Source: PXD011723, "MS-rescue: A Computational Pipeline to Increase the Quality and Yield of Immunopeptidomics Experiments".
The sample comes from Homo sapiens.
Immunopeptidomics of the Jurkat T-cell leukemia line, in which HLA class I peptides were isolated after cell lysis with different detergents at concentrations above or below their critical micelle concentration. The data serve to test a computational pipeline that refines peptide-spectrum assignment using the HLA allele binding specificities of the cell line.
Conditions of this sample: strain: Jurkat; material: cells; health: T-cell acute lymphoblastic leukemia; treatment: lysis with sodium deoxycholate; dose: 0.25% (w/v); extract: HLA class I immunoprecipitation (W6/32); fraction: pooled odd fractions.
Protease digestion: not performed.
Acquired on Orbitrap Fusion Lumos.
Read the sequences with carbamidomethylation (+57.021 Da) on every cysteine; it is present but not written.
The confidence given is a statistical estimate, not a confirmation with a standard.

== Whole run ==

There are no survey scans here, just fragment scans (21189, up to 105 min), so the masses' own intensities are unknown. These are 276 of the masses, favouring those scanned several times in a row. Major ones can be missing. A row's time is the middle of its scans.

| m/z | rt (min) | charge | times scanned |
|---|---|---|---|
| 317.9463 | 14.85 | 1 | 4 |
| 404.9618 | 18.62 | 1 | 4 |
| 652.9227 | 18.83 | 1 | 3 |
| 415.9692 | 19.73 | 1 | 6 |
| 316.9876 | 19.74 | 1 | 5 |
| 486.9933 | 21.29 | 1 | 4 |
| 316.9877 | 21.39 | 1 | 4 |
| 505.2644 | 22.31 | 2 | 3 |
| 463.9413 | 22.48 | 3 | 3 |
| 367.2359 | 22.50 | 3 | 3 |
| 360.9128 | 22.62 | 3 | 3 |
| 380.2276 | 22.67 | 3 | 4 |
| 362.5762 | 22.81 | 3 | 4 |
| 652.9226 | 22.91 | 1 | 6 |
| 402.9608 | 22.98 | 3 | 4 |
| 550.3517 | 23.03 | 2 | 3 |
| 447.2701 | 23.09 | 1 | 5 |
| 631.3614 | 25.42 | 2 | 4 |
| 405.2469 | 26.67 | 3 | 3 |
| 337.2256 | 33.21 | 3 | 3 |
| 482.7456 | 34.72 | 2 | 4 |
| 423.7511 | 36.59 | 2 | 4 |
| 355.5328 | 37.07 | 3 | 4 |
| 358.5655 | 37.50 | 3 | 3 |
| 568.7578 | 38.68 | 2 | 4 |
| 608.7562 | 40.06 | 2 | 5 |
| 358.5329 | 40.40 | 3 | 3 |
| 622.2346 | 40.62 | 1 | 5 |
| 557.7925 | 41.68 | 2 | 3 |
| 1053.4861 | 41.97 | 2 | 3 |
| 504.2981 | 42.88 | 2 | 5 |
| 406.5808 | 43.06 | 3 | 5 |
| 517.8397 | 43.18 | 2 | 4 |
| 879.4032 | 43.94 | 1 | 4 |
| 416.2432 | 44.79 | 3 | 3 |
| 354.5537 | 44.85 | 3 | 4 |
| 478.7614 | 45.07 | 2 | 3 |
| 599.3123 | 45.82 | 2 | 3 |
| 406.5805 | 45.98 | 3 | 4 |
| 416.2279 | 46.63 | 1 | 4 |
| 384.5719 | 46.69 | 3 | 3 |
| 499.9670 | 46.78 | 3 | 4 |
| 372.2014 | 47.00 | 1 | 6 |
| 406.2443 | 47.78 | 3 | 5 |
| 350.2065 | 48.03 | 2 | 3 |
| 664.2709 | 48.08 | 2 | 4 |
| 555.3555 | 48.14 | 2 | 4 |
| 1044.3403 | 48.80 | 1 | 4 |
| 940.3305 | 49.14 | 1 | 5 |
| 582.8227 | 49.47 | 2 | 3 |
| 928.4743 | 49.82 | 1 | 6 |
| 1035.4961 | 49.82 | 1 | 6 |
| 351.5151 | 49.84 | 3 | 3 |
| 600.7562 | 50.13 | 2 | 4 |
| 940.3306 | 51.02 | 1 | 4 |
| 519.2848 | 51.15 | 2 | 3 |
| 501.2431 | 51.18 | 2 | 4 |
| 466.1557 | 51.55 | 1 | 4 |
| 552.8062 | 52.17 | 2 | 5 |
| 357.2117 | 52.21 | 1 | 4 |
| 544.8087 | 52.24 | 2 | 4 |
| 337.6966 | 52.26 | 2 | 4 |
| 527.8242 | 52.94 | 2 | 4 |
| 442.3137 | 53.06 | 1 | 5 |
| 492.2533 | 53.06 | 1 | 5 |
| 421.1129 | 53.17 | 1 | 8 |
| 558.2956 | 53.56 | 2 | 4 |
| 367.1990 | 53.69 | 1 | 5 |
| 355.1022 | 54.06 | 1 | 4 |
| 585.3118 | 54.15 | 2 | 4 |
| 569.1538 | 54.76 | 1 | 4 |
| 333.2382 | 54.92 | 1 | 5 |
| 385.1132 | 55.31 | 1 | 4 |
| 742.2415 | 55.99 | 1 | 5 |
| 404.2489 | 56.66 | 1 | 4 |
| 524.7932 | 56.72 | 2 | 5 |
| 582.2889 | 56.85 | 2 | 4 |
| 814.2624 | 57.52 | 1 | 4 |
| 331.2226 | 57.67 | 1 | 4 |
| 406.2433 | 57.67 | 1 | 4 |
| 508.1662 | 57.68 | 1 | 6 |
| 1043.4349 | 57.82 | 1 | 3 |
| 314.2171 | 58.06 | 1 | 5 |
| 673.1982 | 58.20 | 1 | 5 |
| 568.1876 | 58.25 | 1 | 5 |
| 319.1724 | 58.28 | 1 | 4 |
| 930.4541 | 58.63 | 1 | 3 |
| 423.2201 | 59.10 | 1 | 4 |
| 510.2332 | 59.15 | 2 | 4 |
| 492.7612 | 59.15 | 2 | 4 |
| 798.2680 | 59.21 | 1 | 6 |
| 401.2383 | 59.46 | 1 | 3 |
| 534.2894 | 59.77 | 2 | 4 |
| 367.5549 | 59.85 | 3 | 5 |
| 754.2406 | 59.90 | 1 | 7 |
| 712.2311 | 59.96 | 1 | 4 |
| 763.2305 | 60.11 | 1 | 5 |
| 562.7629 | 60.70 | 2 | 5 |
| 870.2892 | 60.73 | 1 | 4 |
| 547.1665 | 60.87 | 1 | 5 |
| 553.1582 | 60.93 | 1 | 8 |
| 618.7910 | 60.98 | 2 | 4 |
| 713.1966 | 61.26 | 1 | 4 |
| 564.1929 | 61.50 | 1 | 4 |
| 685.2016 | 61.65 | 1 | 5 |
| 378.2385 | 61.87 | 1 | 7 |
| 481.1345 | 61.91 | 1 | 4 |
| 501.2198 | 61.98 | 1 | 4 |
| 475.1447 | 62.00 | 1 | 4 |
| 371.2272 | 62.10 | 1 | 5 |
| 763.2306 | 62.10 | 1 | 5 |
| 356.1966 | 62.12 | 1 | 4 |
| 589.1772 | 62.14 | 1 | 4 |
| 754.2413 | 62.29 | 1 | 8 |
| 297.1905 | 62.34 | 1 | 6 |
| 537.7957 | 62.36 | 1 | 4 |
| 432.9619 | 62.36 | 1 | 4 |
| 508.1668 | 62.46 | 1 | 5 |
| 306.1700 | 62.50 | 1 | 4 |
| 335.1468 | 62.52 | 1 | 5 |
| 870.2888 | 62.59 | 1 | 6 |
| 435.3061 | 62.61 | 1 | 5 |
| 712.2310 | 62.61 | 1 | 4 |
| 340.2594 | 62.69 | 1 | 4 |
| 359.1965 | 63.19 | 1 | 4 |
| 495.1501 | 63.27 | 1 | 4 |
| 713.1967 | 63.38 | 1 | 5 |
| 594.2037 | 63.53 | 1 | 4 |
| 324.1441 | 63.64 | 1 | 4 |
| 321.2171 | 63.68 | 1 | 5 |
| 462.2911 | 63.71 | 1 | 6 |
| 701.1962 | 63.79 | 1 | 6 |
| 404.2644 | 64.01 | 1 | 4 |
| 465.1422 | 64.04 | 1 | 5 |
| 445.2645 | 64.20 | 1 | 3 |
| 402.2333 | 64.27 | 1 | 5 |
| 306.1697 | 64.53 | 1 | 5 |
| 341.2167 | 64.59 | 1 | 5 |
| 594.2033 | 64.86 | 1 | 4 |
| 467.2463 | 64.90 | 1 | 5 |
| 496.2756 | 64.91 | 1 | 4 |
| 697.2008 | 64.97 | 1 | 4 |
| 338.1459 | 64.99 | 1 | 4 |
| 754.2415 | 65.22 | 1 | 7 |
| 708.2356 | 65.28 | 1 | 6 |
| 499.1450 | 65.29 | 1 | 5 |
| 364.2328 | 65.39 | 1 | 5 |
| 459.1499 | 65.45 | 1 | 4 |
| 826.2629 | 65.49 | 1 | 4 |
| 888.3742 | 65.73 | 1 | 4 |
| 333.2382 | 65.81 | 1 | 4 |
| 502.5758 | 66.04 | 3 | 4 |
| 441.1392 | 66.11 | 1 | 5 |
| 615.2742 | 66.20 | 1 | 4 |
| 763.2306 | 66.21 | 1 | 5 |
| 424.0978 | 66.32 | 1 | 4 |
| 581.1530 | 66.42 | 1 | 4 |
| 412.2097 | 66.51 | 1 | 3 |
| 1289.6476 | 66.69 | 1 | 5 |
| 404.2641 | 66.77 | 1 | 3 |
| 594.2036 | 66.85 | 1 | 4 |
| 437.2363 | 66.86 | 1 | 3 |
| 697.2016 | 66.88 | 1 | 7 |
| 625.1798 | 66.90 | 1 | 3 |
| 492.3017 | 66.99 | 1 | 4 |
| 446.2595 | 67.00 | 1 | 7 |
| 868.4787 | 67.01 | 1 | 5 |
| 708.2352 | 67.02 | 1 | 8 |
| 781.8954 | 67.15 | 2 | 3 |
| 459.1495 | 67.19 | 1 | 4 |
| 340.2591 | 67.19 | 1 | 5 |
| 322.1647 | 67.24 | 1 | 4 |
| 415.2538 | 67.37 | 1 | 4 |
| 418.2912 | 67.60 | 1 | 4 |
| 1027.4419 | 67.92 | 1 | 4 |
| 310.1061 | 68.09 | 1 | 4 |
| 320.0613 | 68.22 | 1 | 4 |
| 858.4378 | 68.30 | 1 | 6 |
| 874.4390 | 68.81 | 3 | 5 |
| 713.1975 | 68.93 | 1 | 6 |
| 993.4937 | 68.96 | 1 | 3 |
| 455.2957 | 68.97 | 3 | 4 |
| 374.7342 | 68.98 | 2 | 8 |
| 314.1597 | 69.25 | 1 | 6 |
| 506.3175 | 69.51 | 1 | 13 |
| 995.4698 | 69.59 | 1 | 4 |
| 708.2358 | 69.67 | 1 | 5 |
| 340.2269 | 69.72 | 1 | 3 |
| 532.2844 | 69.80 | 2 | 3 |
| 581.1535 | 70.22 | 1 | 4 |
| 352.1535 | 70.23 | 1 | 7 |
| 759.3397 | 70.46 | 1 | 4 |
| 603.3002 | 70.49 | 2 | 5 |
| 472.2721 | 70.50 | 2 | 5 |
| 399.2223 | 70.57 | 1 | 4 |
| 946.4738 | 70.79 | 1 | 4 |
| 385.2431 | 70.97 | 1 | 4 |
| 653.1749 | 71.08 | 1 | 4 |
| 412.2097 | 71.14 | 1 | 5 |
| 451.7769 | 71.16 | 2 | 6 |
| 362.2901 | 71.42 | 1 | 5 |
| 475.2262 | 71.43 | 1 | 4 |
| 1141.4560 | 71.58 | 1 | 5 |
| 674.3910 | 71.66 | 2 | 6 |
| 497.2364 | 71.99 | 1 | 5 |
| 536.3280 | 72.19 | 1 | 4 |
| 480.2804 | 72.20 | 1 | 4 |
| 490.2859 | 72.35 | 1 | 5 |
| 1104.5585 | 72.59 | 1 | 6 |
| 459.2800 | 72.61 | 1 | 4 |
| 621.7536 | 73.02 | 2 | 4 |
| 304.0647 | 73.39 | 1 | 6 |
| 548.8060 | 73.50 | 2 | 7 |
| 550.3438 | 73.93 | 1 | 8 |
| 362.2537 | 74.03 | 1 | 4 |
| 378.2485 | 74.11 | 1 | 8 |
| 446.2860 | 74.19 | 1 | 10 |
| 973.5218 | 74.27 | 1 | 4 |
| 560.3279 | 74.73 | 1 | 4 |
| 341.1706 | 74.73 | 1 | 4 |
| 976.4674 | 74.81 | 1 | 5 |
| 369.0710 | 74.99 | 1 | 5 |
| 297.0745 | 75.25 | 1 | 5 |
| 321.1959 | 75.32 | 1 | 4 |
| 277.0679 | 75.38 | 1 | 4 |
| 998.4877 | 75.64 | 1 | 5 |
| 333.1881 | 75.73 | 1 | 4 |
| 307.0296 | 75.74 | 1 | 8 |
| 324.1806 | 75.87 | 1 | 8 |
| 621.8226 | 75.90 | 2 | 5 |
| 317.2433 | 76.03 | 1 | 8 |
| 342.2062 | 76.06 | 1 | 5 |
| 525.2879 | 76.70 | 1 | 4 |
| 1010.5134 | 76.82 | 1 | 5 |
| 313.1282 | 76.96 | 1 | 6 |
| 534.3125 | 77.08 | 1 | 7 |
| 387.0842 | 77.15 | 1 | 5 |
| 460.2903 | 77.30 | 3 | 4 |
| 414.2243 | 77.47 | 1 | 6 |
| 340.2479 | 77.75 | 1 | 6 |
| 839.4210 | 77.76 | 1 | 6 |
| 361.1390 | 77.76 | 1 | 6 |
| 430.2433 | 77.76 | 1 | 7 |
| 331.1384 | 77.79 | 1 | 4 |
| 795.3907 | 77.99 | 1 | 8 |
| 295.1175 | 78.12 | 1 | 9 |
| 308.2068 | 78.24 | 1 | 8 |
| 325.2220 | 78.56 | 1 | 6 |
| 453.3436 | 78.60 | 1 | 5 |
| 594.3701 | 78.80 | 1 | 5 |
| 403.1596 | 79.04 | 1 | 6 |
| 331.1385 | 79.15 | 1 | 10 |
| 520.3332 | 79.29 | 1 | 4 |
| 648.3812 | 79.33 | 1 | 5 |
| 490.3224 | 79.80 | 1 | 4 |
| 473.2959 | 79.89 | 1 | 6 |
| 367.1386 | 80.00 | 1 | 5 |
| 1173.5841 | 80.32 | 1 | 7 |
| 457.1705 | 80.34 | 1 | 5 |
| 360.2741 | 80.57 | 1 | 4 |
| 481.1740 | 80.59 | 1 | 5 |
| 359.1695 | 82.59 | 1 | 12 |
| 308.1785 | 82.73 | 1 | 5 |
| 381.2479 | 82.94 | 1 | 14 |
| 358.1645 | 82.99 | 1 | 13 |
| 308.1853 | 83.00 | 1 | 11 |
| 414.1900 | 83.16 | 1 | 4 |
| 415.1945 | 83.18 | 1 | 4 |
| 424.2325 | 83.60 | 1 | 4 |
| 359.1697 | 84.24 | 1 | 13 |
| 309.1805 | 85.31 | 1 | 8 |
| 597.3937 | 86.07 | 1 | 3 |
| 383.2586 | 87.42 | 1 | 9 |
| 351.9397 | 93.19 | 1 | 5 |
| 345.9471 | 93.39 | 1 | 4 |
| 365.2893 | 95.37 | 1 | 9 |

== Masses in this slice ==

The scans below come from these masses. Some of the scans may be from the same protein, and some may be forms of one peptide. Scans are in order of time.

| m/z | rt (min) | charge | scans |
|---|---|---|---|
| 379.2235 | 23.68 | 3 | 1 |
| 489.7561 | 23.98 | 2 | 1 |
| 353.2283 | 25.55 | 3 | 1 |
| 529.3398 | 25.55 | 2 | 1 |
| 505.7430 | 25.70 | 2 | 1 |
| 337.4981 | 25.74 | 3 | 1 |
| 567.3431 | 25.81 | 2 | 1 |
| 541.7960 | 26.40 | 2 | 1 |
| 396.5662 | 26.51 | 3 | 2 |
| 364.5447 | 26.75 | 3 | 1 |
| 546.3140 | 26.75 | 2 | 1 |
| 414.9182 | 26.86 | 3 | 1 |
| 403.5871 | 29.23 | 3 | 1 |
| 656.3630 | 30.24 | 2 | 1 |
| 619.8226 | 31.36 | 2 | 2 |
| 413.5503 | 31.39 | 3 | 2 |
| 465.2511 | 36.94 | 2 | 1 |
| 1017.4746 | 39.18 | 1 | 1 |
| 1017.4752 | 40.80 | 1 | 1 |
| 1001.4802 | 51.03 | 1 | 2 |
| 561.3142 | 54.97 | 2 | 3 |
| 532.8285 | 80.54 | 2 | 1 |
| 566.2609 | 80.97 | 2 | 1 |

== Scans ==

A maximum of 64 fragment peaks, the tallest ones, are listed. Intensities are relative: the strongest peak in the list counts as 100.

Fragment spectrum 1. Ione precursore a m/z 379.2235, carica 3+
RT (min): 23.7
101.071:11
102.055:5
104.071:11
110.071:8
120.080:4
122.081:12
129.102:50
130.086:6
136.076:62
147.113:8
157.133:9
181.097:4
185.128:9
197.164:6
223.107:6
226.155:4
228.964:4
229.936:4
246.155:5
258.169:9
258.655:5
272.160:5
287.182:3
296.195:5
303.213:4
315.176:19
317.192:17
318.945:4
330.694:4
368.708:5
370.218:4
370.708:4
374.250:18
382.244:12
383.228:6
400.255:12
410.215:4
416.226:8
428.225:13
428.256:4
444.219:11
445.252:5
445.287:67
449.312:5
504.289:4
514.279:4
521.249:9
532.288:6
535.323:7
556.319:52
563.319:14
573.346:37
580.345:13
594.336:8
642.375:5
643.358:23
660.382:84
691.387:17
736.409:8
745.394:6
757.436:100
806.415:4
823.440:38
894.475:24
Identified fragments:
y1 +K 147.113
y2 +R 303.213
y3 +A 374.250
y4 +A 445.287
y5 +Q 573.346
y6 +Y 736.409
y6++ 368.708
y7 +S 823.440
y8 +A 894.475
y9++ +L 504.289
b4 400.255
b5 +Y 563.319
y1-H2O 129.102
y1-NH3 130.086
y4-NH3 428.256
y5-NH3 556.319
y7-NH3 806.415
b3-NH3 296.195
b4-H2O 382.244
b4-NH3 383.228
b7-NH3 745.394
a5 535.323
int. LA-CO 157.133
int. LA 185.128
int. LAS 272.160
imm. Q 101.071
imm. Y 136.076
Shortlist:
#1 KLASYQAARK	99%
Source protein: Myc proto-oncogene protein (MYC, P01106)

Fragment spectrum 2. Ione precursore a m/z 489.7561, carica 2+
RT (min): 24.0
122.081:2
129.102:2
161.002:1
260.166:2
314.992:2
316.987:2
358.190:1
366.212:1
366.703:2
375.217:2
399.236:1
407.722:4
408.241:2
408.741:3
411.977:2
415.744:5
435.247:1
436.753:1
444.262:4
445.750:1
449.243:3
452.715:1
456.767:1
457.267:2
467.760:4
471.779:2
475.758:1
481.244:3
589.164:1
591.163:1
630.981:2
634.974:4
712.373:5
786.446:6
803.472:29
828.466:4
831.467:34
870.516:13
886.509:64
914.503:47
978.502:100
Identified fragments: no assignments
Shortlist: no peptide assigned

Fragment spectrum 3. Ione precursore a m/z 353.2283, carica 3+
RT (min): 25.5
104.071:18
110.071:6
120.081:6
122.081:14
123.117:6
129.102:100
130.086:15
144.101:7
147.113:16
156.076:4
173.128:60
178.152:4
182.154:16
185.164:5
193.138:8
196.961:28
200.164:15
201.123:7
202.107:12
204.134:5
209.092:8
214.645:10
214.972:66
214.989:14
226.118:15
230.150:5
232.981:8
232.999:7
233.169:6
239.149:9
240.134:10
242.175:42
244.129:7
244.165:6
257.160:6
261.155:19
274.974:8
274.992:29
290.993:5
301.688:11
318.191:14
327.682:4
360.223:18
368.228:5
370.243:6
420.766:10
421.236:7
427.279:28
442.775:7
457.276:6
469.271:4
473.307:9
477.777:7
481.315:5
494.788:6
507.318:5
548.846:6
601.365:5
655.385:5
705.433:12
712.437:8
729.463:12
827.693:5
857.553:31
Identified fragments:
y1 +K 147.113
y2 +N 261.155
y3 +V 360.223
y4 +L 473.307
y6 +QK 729.463
y7 +K 857.553
b2 +SL 201.123
b4 +KQ 457.276
y1-H2O 129.102
y1-NH3 130.086
y2-NH3 244.129
y6-NH3 712.437
y7-NH3++ 420.766
a2 173.128
int. LKQ 370.243
Shortlist:
#1 SLKQKLVNK	99%
Source protein: Schlafen family member 5 (SLFN5, Q08AF3)

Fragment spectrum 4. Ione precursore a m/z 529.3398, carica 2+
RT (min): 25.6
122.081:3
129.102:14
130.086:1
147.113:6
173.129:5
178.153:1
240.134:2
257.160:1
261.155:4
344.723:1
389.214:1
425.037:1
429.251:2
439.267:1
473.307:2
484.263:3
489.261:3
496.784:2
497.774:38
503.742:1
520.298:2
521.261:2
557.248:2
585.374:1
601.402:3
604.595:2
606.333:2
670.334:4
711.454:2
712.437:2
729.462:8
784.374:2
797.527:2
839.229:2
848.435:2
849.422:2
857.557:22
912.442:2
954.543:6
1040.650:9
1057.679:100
Same neutral mass as scan 3, at another charge and at about the same time. Shared peaks include scan 3's y1, y2, y4, y6 and y7.
Identified fragments:
y1 +K 147.113
y2 +N 261.155
y4 +LV 473.307
y5 +K 601.402
y6 +Q 729.462
y7 +K 857.557
b5 585.374
b7 +LV 797.527
y1-H2O 129.102
y1-NH3 130.086
y6-NH3 712.437
b4-H2O 439.267
a2 173.129
precursor 1057.679
Shortlist:
#1 SLKQKLVNK	99%
Source protein: Schlafen family member 5 (SLFN5, Q08AF3)

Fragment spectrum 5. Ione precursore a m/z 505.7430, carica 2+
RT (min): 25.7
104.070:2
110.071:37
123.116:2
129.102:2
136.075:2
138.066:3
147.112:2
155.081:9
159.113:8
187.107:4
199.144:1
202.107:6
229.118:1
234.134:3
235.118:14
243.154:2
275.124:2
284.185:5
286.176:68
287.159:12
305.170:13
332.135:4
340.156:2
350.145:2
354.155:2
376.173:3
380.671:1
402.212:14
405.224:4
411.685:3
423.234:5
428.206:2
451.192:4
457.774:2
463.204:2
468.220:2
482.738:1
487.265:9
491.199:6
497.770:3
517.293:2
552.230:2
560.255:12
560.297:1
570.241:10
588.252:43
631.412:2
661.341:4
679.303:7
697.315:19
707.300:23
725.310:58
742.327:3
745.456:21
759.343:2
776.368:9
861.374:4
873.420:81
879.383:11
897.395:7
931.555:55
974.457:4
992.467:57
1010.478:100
Identified fragments:
y3 +PGL 286.176
y4 +H 423.234
y5 +H 560.297
y6 +T 661.341
y7 +D 776.368
y8 +P 873.420
b2 +HP 235.118
b3 +D 350.145
b4 +T 451.192
b5 +H 588.252
b6 +H 725.310
b7++ +P 411.685
b8 +G 879.383
y4-H2O 405.224
y8-H2O++ 428.206
b3-H2O 332.135
b5-H2O 570.241
b6-H2O 707.300
b6-H2O++ 354.155
b8-H2O 861.374
a5 560.255
a6 697.315
precursor 1010.478
int. PG 155.081
int. HH 275.124
int. THH 376.173
int. DTHH 491.199
imm. H 110.071
Shortlist:
#1 HPDTHHPGL	99%
Source protein: Trans-acting T-cell-specific transcription factor GATA-3 (GATA3, P23771)

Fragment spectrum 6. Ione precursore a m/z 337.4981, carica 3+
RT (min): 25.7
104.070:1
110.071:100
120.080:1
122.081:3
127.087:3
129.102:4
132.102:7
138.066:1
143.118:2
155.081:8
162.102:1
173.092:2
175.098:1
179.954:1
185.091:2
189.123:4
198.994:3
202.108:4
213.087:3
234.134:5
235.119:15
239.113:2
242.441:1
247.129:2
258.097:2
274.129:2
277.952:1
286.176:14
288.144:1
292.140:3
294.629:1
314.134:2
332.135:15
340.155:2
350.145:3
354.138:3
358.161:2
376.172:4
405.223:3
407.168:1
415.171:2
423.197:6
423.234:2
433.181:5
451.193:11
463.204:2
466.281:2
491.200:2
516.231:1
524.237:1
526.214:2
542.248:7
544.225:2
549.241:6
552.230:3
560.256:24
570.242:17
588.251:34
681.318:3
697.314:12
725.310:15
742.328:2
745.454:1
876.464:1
Same neutral mass as scan 5, in a different charge state and at about the same time. Recurring here: scan 5's b2, b3, b4, b5, b6, y3 and y4.
Identified fragments:
y1 +L 132.102
y2 +G 189.123
y3 +P 286.176
y4 +H 423.234
b2 +HP 235.119
b3 +D 350.145
b4 +T 451.193
b5 +H 588.251
b5++ 294.629
b6 +H 725.310
y4-H2O 405.223
b3-H2O 332.135
b4-H2O 433.181
b5-H2O 570.242
a4 423.197
a5 560.256
a6 697.314
int. PG-CO 127.087
int. PG 155.081
int. PD-CO 185.091
int. PD 213.087
int. TH 239.113
int. HPG 292.140
int. PDT 314.134
int. DTH 354.138
int. THH-H2O 358.161
int. THH 376.172
int. DTHH 491.200
imm. H 110.071
Shortlist:
#1 HPDTHHPGL	99%
Source protein: Trans-acting T-cell-specific transcription factor GATA-3 (GATA3, P23771)

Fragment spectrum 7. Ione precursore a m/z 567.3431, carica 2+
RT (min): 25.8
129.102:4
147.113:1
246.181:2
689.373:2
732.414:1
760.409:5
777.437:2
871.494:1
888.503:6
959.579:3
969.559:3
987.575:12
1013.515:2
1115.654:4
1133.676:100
Identified fragments:
y1 +K 147.113
y2 +V 246.181
b6 689.373
b7 +A 760.409
b8 +K 888.503
b9 +V 987.575
y1-H2O 129.102
b9-H2O 969.559
a7 732.414
a9 959.579
precursor 1133.676
Shortlist:
#1 RVFTGQAKVK	90%
Source protein: tRNA (guanine(26)-N(2))-dimethyltransferase (TRMT1, Q9NXH9)

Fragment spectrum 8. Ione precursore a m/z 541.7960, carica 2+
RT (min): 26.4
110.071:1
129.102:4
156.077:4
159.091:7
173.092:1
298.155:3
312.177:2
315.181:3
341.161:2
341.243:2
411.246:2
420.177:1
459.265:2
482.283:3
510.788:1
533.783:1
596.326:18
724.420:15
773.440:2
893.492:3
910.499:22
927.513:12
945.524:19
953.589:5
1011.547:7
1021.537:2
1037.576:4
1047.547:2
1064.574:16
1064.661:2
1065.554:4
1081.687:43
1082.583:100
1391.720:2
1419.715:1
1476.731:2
Identified fragments:
y1 +H 156.077
y2 +R 312.177
y3 +V 411.246
y4 +A 482.283
y5 +N 596.326
y6 +K 724.420
y7 +W 910.499
y8 +T 1011.547
b2 +AT 173.092
b8 927.513
b3-H2O 341.161
precursor 1082.583
imm. H 110.071
imm. W 159.091
Shortlist:
#1 ATWKNAVRH	99%
Source protein: Forkhead box protein P1 (FOXP1, Q9H334) (or a close relative)

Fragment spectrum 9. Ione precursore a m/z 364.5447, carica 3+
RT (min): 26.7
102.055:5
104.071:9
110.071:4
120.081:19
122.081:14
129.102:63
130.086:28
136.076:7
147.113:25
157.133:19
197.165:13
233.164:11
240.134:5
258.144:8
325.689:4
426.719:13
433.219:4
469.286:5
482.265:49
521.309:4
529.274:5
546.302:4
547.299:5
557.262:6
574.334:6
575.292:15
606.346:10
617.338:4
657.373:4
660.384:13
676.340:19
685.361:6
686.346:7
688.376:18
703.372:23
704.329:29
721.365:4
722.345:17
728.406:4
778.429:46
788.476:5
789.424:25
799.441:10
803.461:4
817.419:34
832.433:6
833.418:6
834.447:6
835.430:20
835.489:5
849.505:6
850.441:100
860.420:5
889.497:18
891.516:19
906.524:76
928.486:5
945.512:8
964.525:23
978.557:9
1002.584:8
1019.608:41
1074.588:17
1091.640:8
Identified fragments:
y1 +K 147.113
y5 574.334
y6 +E 703.372
y7 +F 850.441
y8++ +L 482.265
b8 945.512
y1-H2O 129.102
y1-NH3 130.086
y2-H2O 258.144
y6-H2O 685.361
y6-NH3 686.346
y7-H2O 832.433
y7-NH3 833.418
b5-NH3 657.373
b6-NH3 728.406
b7-NH3 799.441
b8-NH3 928.486
int. FER 433.219
int. LFER 546.302
imm. E 102.055
imm. F 120.081
Shortlist:
#1 KLFERAAEK	99%
Source protein: Cyclin-F (CCNF, P41002)

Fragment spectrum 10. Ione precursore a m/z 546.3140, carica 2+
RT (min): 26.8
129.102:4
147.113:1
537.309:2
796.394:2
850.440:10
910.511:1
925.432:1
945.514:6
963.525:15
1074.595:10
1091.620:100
Identified fragments:
y1 +K 147.113
y7 850.440
y8 +I 963.525
b8 945.514
y1-H2O 129.102
precursor-H2O++ 537.309
precursor 1091.620
Shortlist:
#1 KIGQKFNEK	65%
#2 KLFERAAEK	20%
Another sequence also explains some of the peaks.

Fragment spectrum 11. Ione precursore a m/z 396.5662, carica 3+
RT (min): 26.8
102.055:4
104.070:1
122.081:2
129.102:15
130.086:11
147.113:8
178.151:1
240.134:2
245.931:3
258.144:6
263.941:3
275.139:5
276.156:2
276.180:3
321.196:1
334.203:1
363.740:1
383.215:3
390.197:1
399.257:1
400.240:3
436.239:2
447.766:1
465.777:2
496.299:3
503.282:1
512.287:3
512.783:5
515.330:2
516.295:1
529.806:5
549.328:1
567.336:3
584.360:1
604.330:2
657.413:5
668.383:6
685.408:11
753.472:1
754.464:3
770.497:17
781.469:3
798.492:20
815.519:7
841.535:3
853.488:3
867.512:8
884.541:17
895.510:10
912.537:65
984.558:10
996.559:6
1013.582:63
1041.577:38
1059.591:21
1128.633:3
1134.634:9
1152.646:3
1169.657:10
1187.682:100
Identified fragments:
y1 +K 147.113
y2 +E 276.156
y3 +N 390.197
y4 +L 503.282
y5 +T 604.330
y9++ 516.295
b3 +RSR 400.240
b5 +LA 584.360
b6 +T 685.408
b7 +L 798.492
b8 +N 912.537
b9 +E 1041.577
y1-H2O 129.102
y1-NH3 130.086
y2-H2O 258.144
b3-NH3 383.215
b4-NH3 496.299
b5-NH3 567.336
b6-NH3 668.383
b6-H2O++ 334.203
b7-NH3 781.469
b8-NH3 895.510
b8-H2O++ 447.766
b9-H2O++ 512.287
b9-NH3++ 512.783
a6 657.413
a7 770.497
a8 884.541
a9 1013.582
precursor 1187.682
int. LATL 399.257
imm. E 102.055
Shortlist:
#1 RSRLATLNEK	99%
Source protein: Protein BRICK1 (BRK1, Q8WUW1)

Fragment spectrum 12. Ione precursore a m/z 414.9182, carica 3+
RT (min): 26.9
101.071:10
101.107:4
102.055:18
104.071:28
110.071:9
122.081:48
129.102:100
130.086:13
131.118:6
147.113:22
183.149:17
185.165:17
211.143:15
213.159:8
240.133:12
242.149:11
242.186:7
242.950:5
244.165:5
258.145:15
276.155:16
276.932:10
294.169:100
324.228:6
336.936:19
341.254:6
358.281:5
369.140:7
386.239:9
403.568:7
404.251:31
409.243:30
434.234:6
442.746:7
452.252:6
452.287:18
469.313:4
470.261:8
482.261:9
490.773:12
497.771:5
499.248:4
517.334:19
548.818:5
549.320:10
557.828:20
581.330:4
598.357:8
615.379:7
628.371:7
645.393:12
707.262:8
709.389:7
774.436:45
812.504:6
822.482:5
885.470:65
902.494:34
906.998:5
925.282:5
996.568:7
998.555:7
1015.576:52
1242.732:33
Identified fragments:
y1 +K 147.113
y2 +E 276.155
y3 +K 404.251
y4 +I 517.334
y5 +Q 645.393
y6 +E 774.436
y7 +Q 902.494
y8 +L 1015.576
y9++ +V 557.828
b3 +KVL 341.254
b4 +Q 469.313
b5 +E 598.357
b9++ 548.818
y1-H2O 129.102
y1-NH3 130.086
y2-H2O 258.145
y3-H2O 386.239
y5-NH3 628.371
y7-NH3 885.470
y7-H2O++ 442.746
y8-NH3 998.555
y9-NH3++ 549.320
b2-NH3 211.143
b3-NH3 324.228
b4-NH3 452.287
b5-NH3 581.330
b6-NH3 709.389
a1 101.107
precursor-NH3+++ 409.243
int. VL-CO 185.165
int. VL 213.159
int. LQ 242.149
int. IK 242.186
int. VLQE 470.261
int. LQEQ 499.248
imm. Q 101.071
imm. E 102.055
Shortlist:
#1 KVLQEQIKEK	99%
Source protein: 40S small subunit processome assembly factor 1 (FSAF1, Q8NDD1)

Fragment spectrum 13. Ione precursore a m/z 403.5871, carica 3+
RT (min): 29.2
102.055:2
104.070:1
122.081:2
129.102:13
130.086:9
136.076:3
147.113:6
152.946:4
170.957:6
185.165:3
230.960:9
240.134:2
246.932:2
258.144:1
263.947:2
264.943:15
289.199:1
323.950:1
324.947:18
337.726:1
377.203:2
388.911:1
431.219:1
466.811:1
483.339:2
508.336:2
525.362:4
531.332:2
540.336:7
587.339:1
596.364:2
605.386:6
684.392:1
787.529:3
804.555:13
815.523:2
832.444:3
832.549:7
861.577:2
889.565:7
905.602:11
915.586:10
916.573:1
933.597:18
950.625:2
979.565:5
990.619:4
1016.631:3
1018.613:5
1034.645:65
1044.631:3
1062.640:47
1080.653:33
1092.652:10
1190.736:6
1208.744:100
Identified fragments:
y1 +K 147.113
y3 +TE 377.203
y5 +PL 587.339
y6 +P 684.392
b4 525.362
b7 +PPL 832.549
b8 +T 933.597
b9 +E 1062.640
y1-H2O 129.102
y1-NH3 130.086
y2-H2O 258.144
y8-NH3 979.565
y9-NH3 1092.652
b4-NH3 508.336
b5-NH3 605.386
b7-NH3 815.523
b8-H2O 915.586
b8-NH3 916.573
b9-H2O 1044.631
a2 185.165
a7 804.555
a8 905.602
a9 1034.645
precursor 1208.744
imm. E 102.055
Shortlist:
#1 VIRRPPLTEK	99%
Source protein: TRAF3-interacting protein 1 (TRAF3IP1, Q8TDR0)

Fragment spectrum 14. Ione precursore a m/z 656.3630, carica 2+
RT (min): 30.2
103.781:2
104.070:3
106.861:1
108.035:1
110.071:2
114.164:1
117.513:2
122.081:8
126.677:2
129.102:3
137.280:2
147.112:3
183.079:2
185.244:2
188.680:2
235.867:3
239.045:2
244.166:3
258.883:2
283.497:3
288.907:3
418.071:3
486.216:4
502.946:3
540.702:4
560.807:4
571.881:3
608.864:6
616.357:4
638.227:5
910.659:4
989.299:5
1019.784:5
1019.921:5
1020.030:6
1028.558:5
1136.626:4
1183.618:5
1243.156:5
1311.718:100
Identified fragments: no assignments
Shortlist: none found

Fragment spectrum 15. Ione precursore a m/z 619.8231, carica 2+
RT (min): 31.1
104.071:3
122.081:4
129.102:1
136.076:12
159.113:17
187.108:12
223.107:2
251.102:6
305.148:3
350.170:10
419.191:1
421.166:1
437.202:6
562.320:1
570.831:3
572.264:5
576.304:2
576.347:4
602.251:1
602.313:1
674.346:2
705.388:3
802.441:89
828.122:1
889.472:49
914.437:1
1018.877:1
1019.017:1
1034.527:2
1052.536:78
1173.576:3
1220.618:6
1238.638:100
Identified fragments:
y5 576.347
y6 +E 705.388
y7 +P 802.441
y8 +S 889.472
y9 +Y 1052.536
y10++ +V 576.304
b2 +SV 187.108
b3 +Y 350.170
b4 +S 437.202
y1-H2O 129.102
y9-H2O 1034.527
b4-H2O 419.191
a2 159.113
precursor 1238.638
int. YS-CO 223.107
int. YS 251.102
imm. Y 136.076
Shortlist:
#1 SVYSPESSVRK	99%
Source protein: Inositol hexakisphosphate and diphosphoinositol-pentakisphosphate kinase 1 (PPIP5K1, Q6PFW1)

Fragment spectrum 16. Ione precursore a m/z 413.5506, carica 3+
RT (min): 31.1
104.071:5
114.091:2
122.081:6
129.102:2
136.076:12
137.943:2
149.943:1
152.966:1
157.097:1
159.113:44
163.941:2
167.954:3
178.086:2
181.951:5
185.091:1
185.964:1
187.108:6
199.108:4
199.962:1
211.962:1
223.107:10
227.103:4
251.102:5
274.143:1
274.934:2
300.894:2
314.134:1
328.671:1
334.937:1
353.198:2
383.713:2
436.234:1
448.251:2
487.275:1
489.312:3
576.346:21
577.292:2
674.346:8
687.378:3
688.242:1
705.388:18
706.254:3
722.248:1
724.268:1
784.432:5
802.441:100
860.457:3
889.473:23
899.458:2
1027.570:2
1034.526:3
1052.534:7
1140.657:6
The same neutral mass as scan 15, at another charge and at about the same time. Shared peaks include scan 15's b2, y5, y6, y7, y8 and y9.
Identified fragments:
y4 489.312
y5 +S 576.346
y6 +E 705.388
y6++ 353.198
y7 +P 802.441
y8 +S 889.473
y9 +Y 1052.534
b2 +SV 187.108
y1-H2O 129.102
y6-H2O 687.378
y7-H2O 784.432
y8-H2O++ 436.234
y9-H2O 1034.526
a2 159.113
int. SP-CO 157.097
int. SP 185.091
int. PE-CO 199.108
int. YS-CO 223.107
int. PE 227.103
int. YS 251.102
int. SPE 314.134
imm. Y 136.076
Shortlist:
#1 SVYSPESSVRK	99%
Source protein: Inositol hexakisphosphate and diphosphoinositol-pentakisphosphate kinase 1 (PPIP5K1, Q6PFW1)

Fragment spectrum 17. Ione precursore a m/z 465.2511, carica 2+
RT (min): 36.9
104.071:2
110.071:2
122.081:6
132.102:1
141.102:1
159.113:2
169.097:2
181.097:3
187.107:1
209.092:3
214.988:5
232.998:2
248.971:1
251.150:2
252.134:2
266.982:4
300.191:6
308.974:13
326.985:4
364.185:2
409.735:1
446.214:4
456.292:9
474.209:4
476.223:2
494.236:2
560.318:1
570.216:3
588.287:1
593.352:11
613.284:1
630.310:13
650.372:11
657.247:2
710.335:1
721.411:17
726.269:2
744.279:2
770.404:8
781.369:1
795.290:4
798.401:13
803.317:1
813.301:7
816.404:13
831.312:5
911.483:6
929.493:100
Identified fragments:
y1 +L 132.102
y3 +PA 300.191
y4 +R 456.292
y5 +H 593.352
y6 +G 650.372
y7 +A 721.411
y8++ +P 409.735
b2 +[-17.0265]-QP 209.092
b5 +AGH 474.209
b6 +R 630.310
b7++ +P 364.185
b8 +A 798.401
b6-NH3 613.284
b7-NH3 710.335
b8-NH3 781.369
a2 181.097
a3 252.134
a5 446.214
a8 770.404
precursor 929.493
imm. H 110.071
Shortlist:
#1 [-17.0265]-QPAGHRPAL	99%
Source protein: Proprotein convertase subtilisin/kexin type 7 (PCSK7, Q16549)

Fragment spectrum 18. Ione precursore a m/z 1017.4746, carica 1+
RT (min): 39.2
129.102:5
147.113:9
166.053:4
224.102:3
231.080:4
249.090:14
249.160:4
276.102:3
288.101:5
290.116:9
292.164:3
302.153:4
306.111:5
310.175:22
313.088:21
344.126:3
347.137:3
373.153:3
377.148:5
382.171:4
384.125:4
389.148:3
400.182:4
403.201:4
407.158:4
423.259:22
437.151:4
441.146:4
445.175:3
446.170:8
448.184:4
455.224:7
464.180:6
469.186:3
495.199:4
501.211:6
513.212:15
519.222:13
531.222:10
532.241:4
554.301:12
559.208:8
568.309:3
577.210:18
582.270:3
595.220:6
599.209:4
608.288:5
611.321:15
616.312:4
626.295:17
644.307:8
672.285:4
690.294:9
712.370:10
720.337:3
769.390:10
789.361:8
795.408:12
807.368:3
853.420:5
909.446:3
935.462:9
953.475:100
Identified fragments:
y1 +K 147.113
y2 +Y 310.175
y3 +L 423.259
y4 +M 554.301
y5 +G 611.321
y6 +T 712.370
b3 +GTM[+15.9949] 306.111
b4 +T 407.158
b5 +G 464.180
b6 +M 595.220
y1-H2O 129.102
y2-H2O 292.164
y7-CH4SO 795.408
b4-H2O 389.148
b5-CH4SO 400.182
b5-H2O 446.170
b6-CH4SO 531.222
b6-H2O 577.210
b7-CH4SO 644.307
b7-H2O 690.294
b8-CH4SO 807.368
precursor-CH4SO 953.475
int. TGM 290.116
int. GML 302.153
int. TGML 403.201
int. M[+15.9949]TGM 437.151
Shortlist:
#1 GTM[+15.9949]TGMLYK	99%
Source protein: Mitochondrial import inner membrane translocase subunit Tim23 (TIMM23, O14925) (or a close relative)

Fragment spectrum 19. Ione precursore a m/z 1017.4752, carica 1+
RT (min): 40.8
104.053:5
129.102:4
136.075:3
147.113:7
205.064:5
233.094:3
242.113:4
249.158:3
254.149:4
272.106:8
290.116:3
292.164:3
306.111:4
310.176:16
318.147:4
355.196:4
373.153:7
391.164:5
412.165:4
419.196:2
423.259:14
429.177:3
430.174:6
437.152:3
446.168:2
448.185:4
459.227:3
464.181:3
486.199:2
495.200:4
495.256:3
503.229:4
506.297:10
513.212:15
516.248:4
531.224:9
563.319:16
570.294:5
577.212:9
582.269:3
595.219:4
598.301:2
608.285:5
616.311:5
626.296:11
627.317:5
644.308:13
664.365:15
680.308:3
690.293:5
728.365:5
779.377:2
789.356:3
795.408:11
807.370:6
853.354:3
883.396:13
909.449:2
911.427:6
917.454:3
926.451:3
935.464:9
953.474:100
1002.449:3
The same precursor as scan 18, but 2 min later. A modification may sit on another residue here, which would move the fragments between the two sites. The peaks in common include that scan's b6, y1, y2 and y3.
Identified fragments:
y1 +K 147.113
y2 +Y 310.176
y3 +L 423.259
y4 +M[+15.9949] 570.294
y5 +G 627.317
y6 +T 728.365
b3 +GTM 290.116
b4 +T 391.164
b5 +G 448.185
b6 +M[+15.9949] 595.219
y1-H2O 129.102
y2-H2O 292.164
y4-CH4SO 506.297
y5-CH4SO 563.319
y6-CH4SO 664.365
y7-CH4SO 795.408
b4-H2O 373.153
b5-H2O 430.174
b6-CH4SO 531.224
b6-H2O 577.212
b7-CH4SO 644.308
b7-H2O 690.293
b8-CH4SO 807.370
b8-H2O 853.354
precursor-CH4SO 953.474
int. TGM[+15.9949] 306.111
int. GM[+15.9949]L 318.147
int. TGM[+15.9949]L 419.196
int. MTGM[+15.9949] 437.152
imm. M 104.053
imm. Y 136.075
Shortlist:
#1 GTMTGM[+15.9949]LYK	99%
Source protein: Mitochondrial import inner membrane translocase subunit Tim23 (TIMM23, O14925) (or a close relative)

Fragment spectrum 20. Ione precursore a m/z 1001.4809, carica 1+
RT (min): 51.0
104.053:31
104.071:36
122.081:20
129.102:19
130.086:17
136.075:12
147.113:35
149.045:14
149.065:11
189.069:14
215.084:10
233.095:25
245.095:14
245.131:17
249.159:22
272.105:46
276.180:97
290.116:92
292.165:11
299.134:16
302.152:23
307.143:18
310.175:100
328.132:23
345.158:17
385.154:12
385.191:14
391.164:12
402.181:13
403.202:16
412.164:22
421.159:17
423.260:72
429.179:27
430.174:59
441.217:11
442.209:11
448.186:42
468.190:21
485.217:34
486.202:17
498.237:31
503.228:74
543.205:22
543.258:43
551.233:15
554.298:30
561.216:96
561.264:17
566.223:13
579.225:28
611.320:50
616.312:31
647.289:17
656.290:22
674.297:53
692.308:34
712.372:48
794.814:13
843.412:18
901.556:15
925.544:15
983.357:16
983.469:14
Compared with scan 18, this peptide measures about 15.99 Da lighter. Recurring here: that scan's y1, y2, y3, y4, y5 and y6. Shifted by that mass: scan 18's b3 to 290.116, b4 to 391.164, b5 to 448.186, b6 to 579.225.
Identified fragments:
y1 +K 147.113
y2 +Y 310.175
y3 +L 423.260
y4 +M 554.298
y5 +G 611.320
y6 +T 712.372
y7 +M 843.412
b3 +GTM 290.116
b4 +T 391.164
b5 +G 448.186
b6 +M 579.225
b7 +L 692.308
y1-H2O 129.102
y2-H2O 292.165
b5-H2O 430.174
b6-H2O 561.216
b7-H2O 674.297
a6 551.233
precursor-H2O 983.469
int. GM 189.069
int. TM-H2O 215.084
int. TM 233.095
int. ML 245.131
int. GML 302.152
int. TGML 403.202
int. MTGM 421.159
imm. M 104.053
imm. Y 136.075
Shortlist:
#1 GTMTGMLYK	99%
Source protein: Mitochondrial import inner membrane translocase subunit Tim23 (TIMM23, O14925) (or a close relative)

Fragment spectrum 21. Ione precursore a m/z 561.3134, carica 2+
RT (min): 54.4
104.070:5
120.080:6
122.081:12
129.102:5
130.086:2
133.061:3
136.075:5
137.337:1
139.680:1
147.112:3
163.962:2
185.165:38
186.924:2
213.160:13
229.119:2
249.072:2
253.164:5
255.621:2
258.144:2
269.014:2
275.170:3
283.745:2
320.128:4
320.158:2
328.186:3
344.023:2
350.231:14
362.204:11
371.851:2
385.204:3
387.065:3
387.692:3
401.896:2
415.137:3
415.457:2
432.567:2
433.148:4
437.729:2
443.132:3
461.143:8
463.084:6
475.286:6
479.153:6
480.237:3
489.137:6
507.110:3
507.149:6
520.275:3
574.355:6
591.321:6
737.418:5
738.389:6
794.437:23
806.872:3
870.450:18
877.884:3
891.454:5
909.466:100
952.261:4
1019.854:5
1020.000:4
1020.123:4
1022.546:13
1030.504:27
Identified fragments:
y1 +K 147.112
y2 +Q 275.170
y3 +S 362.204
y4 +I 475.286
y5 +V 574.355
y6 +Y 737.418
y7 +G 794.437
y8 +D 909.466
y9 +L 1022.546
b2 +VL 213.160
b3 +D 328.186
b4 +G 385.204
y1-H2O 129.102
y1-NH3 130.086
y2-NH3 258.144
y8-H2O 891.454
a2 185.165
int. LD 229.119
int. GYV 320.158
imm. Y 136.075
Shortlist:
#1 VLDGYVISQK	99%
Source protein: Centrosomal protein of 97 kDa (CEP97, Q8IW35)

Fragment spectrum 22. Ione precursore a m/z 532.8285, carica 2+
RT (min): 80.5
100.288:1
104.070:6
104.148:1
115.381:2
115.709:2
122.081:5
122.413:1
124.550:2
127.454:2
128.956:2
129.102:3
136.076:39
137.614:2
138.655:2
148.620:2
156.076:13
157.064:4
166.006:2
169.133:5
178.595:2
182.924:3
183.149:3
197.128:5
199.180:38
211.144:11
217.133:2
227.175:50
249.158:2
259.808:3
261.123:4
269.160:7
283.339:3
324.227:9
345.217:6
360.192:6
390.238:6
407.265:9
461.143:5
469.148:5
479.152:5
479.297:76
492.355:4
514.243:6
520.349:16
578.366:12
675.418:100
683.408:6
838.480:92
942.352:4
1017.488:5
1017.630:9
Identified fragments:
y1 +H 156.076
y2 +I 269.160
y4 +PL 479.297
y5 +V 578.366
y6 +P 675.418
y7 +Y 838.480
b2 +LL 227.175
b3 +Y 390.238
b6 +PVP 683.408
a2 199.180
int. PV-CO 169.133
int. PL-CO 183.149
int. PV 197.128
int. PL 211.144
int. YP 261.123
int. PLI 324.227
int. YPV 360.192
int. PVPL 407.265
int. PVPLI 520.349
imm. Y 136.076
Shortlist:
#1 LLYPVPLIH	99%
Source protein: Kinesin-like protein KIF1B (KIF1B, O60333)

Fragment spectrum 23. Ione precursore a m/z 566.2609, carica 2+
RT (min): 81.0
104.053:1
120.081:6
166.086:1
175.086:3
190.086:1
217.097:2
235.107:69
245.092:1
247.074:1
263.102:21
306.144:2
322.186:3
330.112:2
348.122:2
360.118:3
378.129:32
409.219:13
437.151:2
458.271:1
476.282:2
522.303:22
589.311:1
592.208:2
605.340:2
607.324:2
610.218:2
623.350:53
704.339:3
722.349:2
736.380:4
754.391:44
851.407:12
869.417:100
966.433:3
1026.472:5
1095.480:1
Identified fragments:
y1 +F 166.086
y2 +R 322.186
y3 +S 409.219
y4 +L 522.303
y5 +T 623.350
y6 +M 754.391
y7 +D 869.417
b2 +DF 263.102
b3 +D 378.129
b5 +MT 610.218
b8 +LSR 966.433
y5-H2O 605.340
y6-H2O 736.380
y7-H2O 851.407
b2-H2O 245.092
b3-H2O 360.118
b5-H2O 592.208
a2 235.107
int. DM 247.074
int. DMT-H2O 330.112
int. DMT 348.122
int. TLSR 458.271
imm. M 104.053
imm. F 120.081
Shortlist:
#1 DFDMTLSRF	99%
Source protein: Cytosolic 5'-nucleotidase 3A (NT5C3A, Q9H0P0) (or a close relative)

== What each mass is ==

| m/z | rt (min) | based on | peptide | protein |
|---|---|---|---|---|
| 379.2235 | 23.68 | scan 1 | KLASYQAARK | MYC |
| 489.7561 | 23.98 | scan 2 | unknown | - |
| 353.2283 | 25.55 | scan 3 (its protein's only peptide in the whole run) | SLKQKLVNK | SLFN5 (rests on one peptide) |
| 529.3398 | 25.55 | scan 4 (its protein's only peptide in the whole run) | SLKQKLVNK | SLFN5 (rests on one peptide) |
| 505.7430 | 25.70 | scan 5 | HPDTHHPGL | GATA3 |
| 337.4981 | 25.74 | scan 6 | HPDTHHPGL | GATA3 |
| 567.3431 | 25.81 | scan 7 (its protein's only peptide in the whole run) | RVFTGQAKVK | TRMT1 (rests on one peptide) |
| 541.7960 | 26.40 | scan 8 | ATWKNAVRH | FOXP1 (or a close relative) |
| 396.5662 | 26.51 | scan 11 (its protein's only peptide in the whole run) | RSRLATLNEK | BRK1 (rests on one peptide) |
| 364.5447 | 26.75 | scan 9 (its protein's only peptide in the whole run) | KLFERAAEK | CCNF (rests on one peptide) |
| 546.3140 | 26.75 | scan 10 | KIGQKFNEK (uncertain) | - |
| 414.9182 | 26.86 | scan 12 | KVLQEQIKEK | FSAF1 |
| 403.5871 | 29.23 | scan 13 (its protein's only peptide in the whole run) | VIRRPPLTEK | TRAF3IP1 (rests on one peptide) |
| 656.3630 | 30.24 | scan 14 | unknown | - |
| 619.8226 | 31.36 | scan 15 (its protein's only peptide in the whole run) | SVYSPESSVRK | PPIP5K1 (rests on one peptide) |
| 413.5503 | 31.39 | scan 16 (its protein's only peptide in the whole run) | SVYSPESSVRK | PPIP5K1 (rests on one peptide) |
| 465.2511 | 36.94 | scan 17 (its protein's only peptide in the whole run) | [-17.0265]-QPAGHRPAL | PCSK7 (rests on one peptide) |
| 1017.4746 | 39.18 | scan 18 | GTM[+15.9949]TGMLYK | TIMM23 (or a close relative) |
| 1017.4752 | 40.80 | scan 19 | GTMTGM[+15.9949]LYK | TIMM23 (or a close relative) |
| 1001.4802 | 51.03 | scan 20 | GTMTGMLYK | TIMM23 (or a close relative) |
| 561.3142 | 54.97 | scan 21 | VLDGYVISQK | CEP97 |
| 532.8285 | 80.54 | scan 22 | LLYPVPLIH | KIF1B |
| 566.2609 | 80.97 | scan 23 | DFDMTLSRF | NT5C3A (or a close relative) |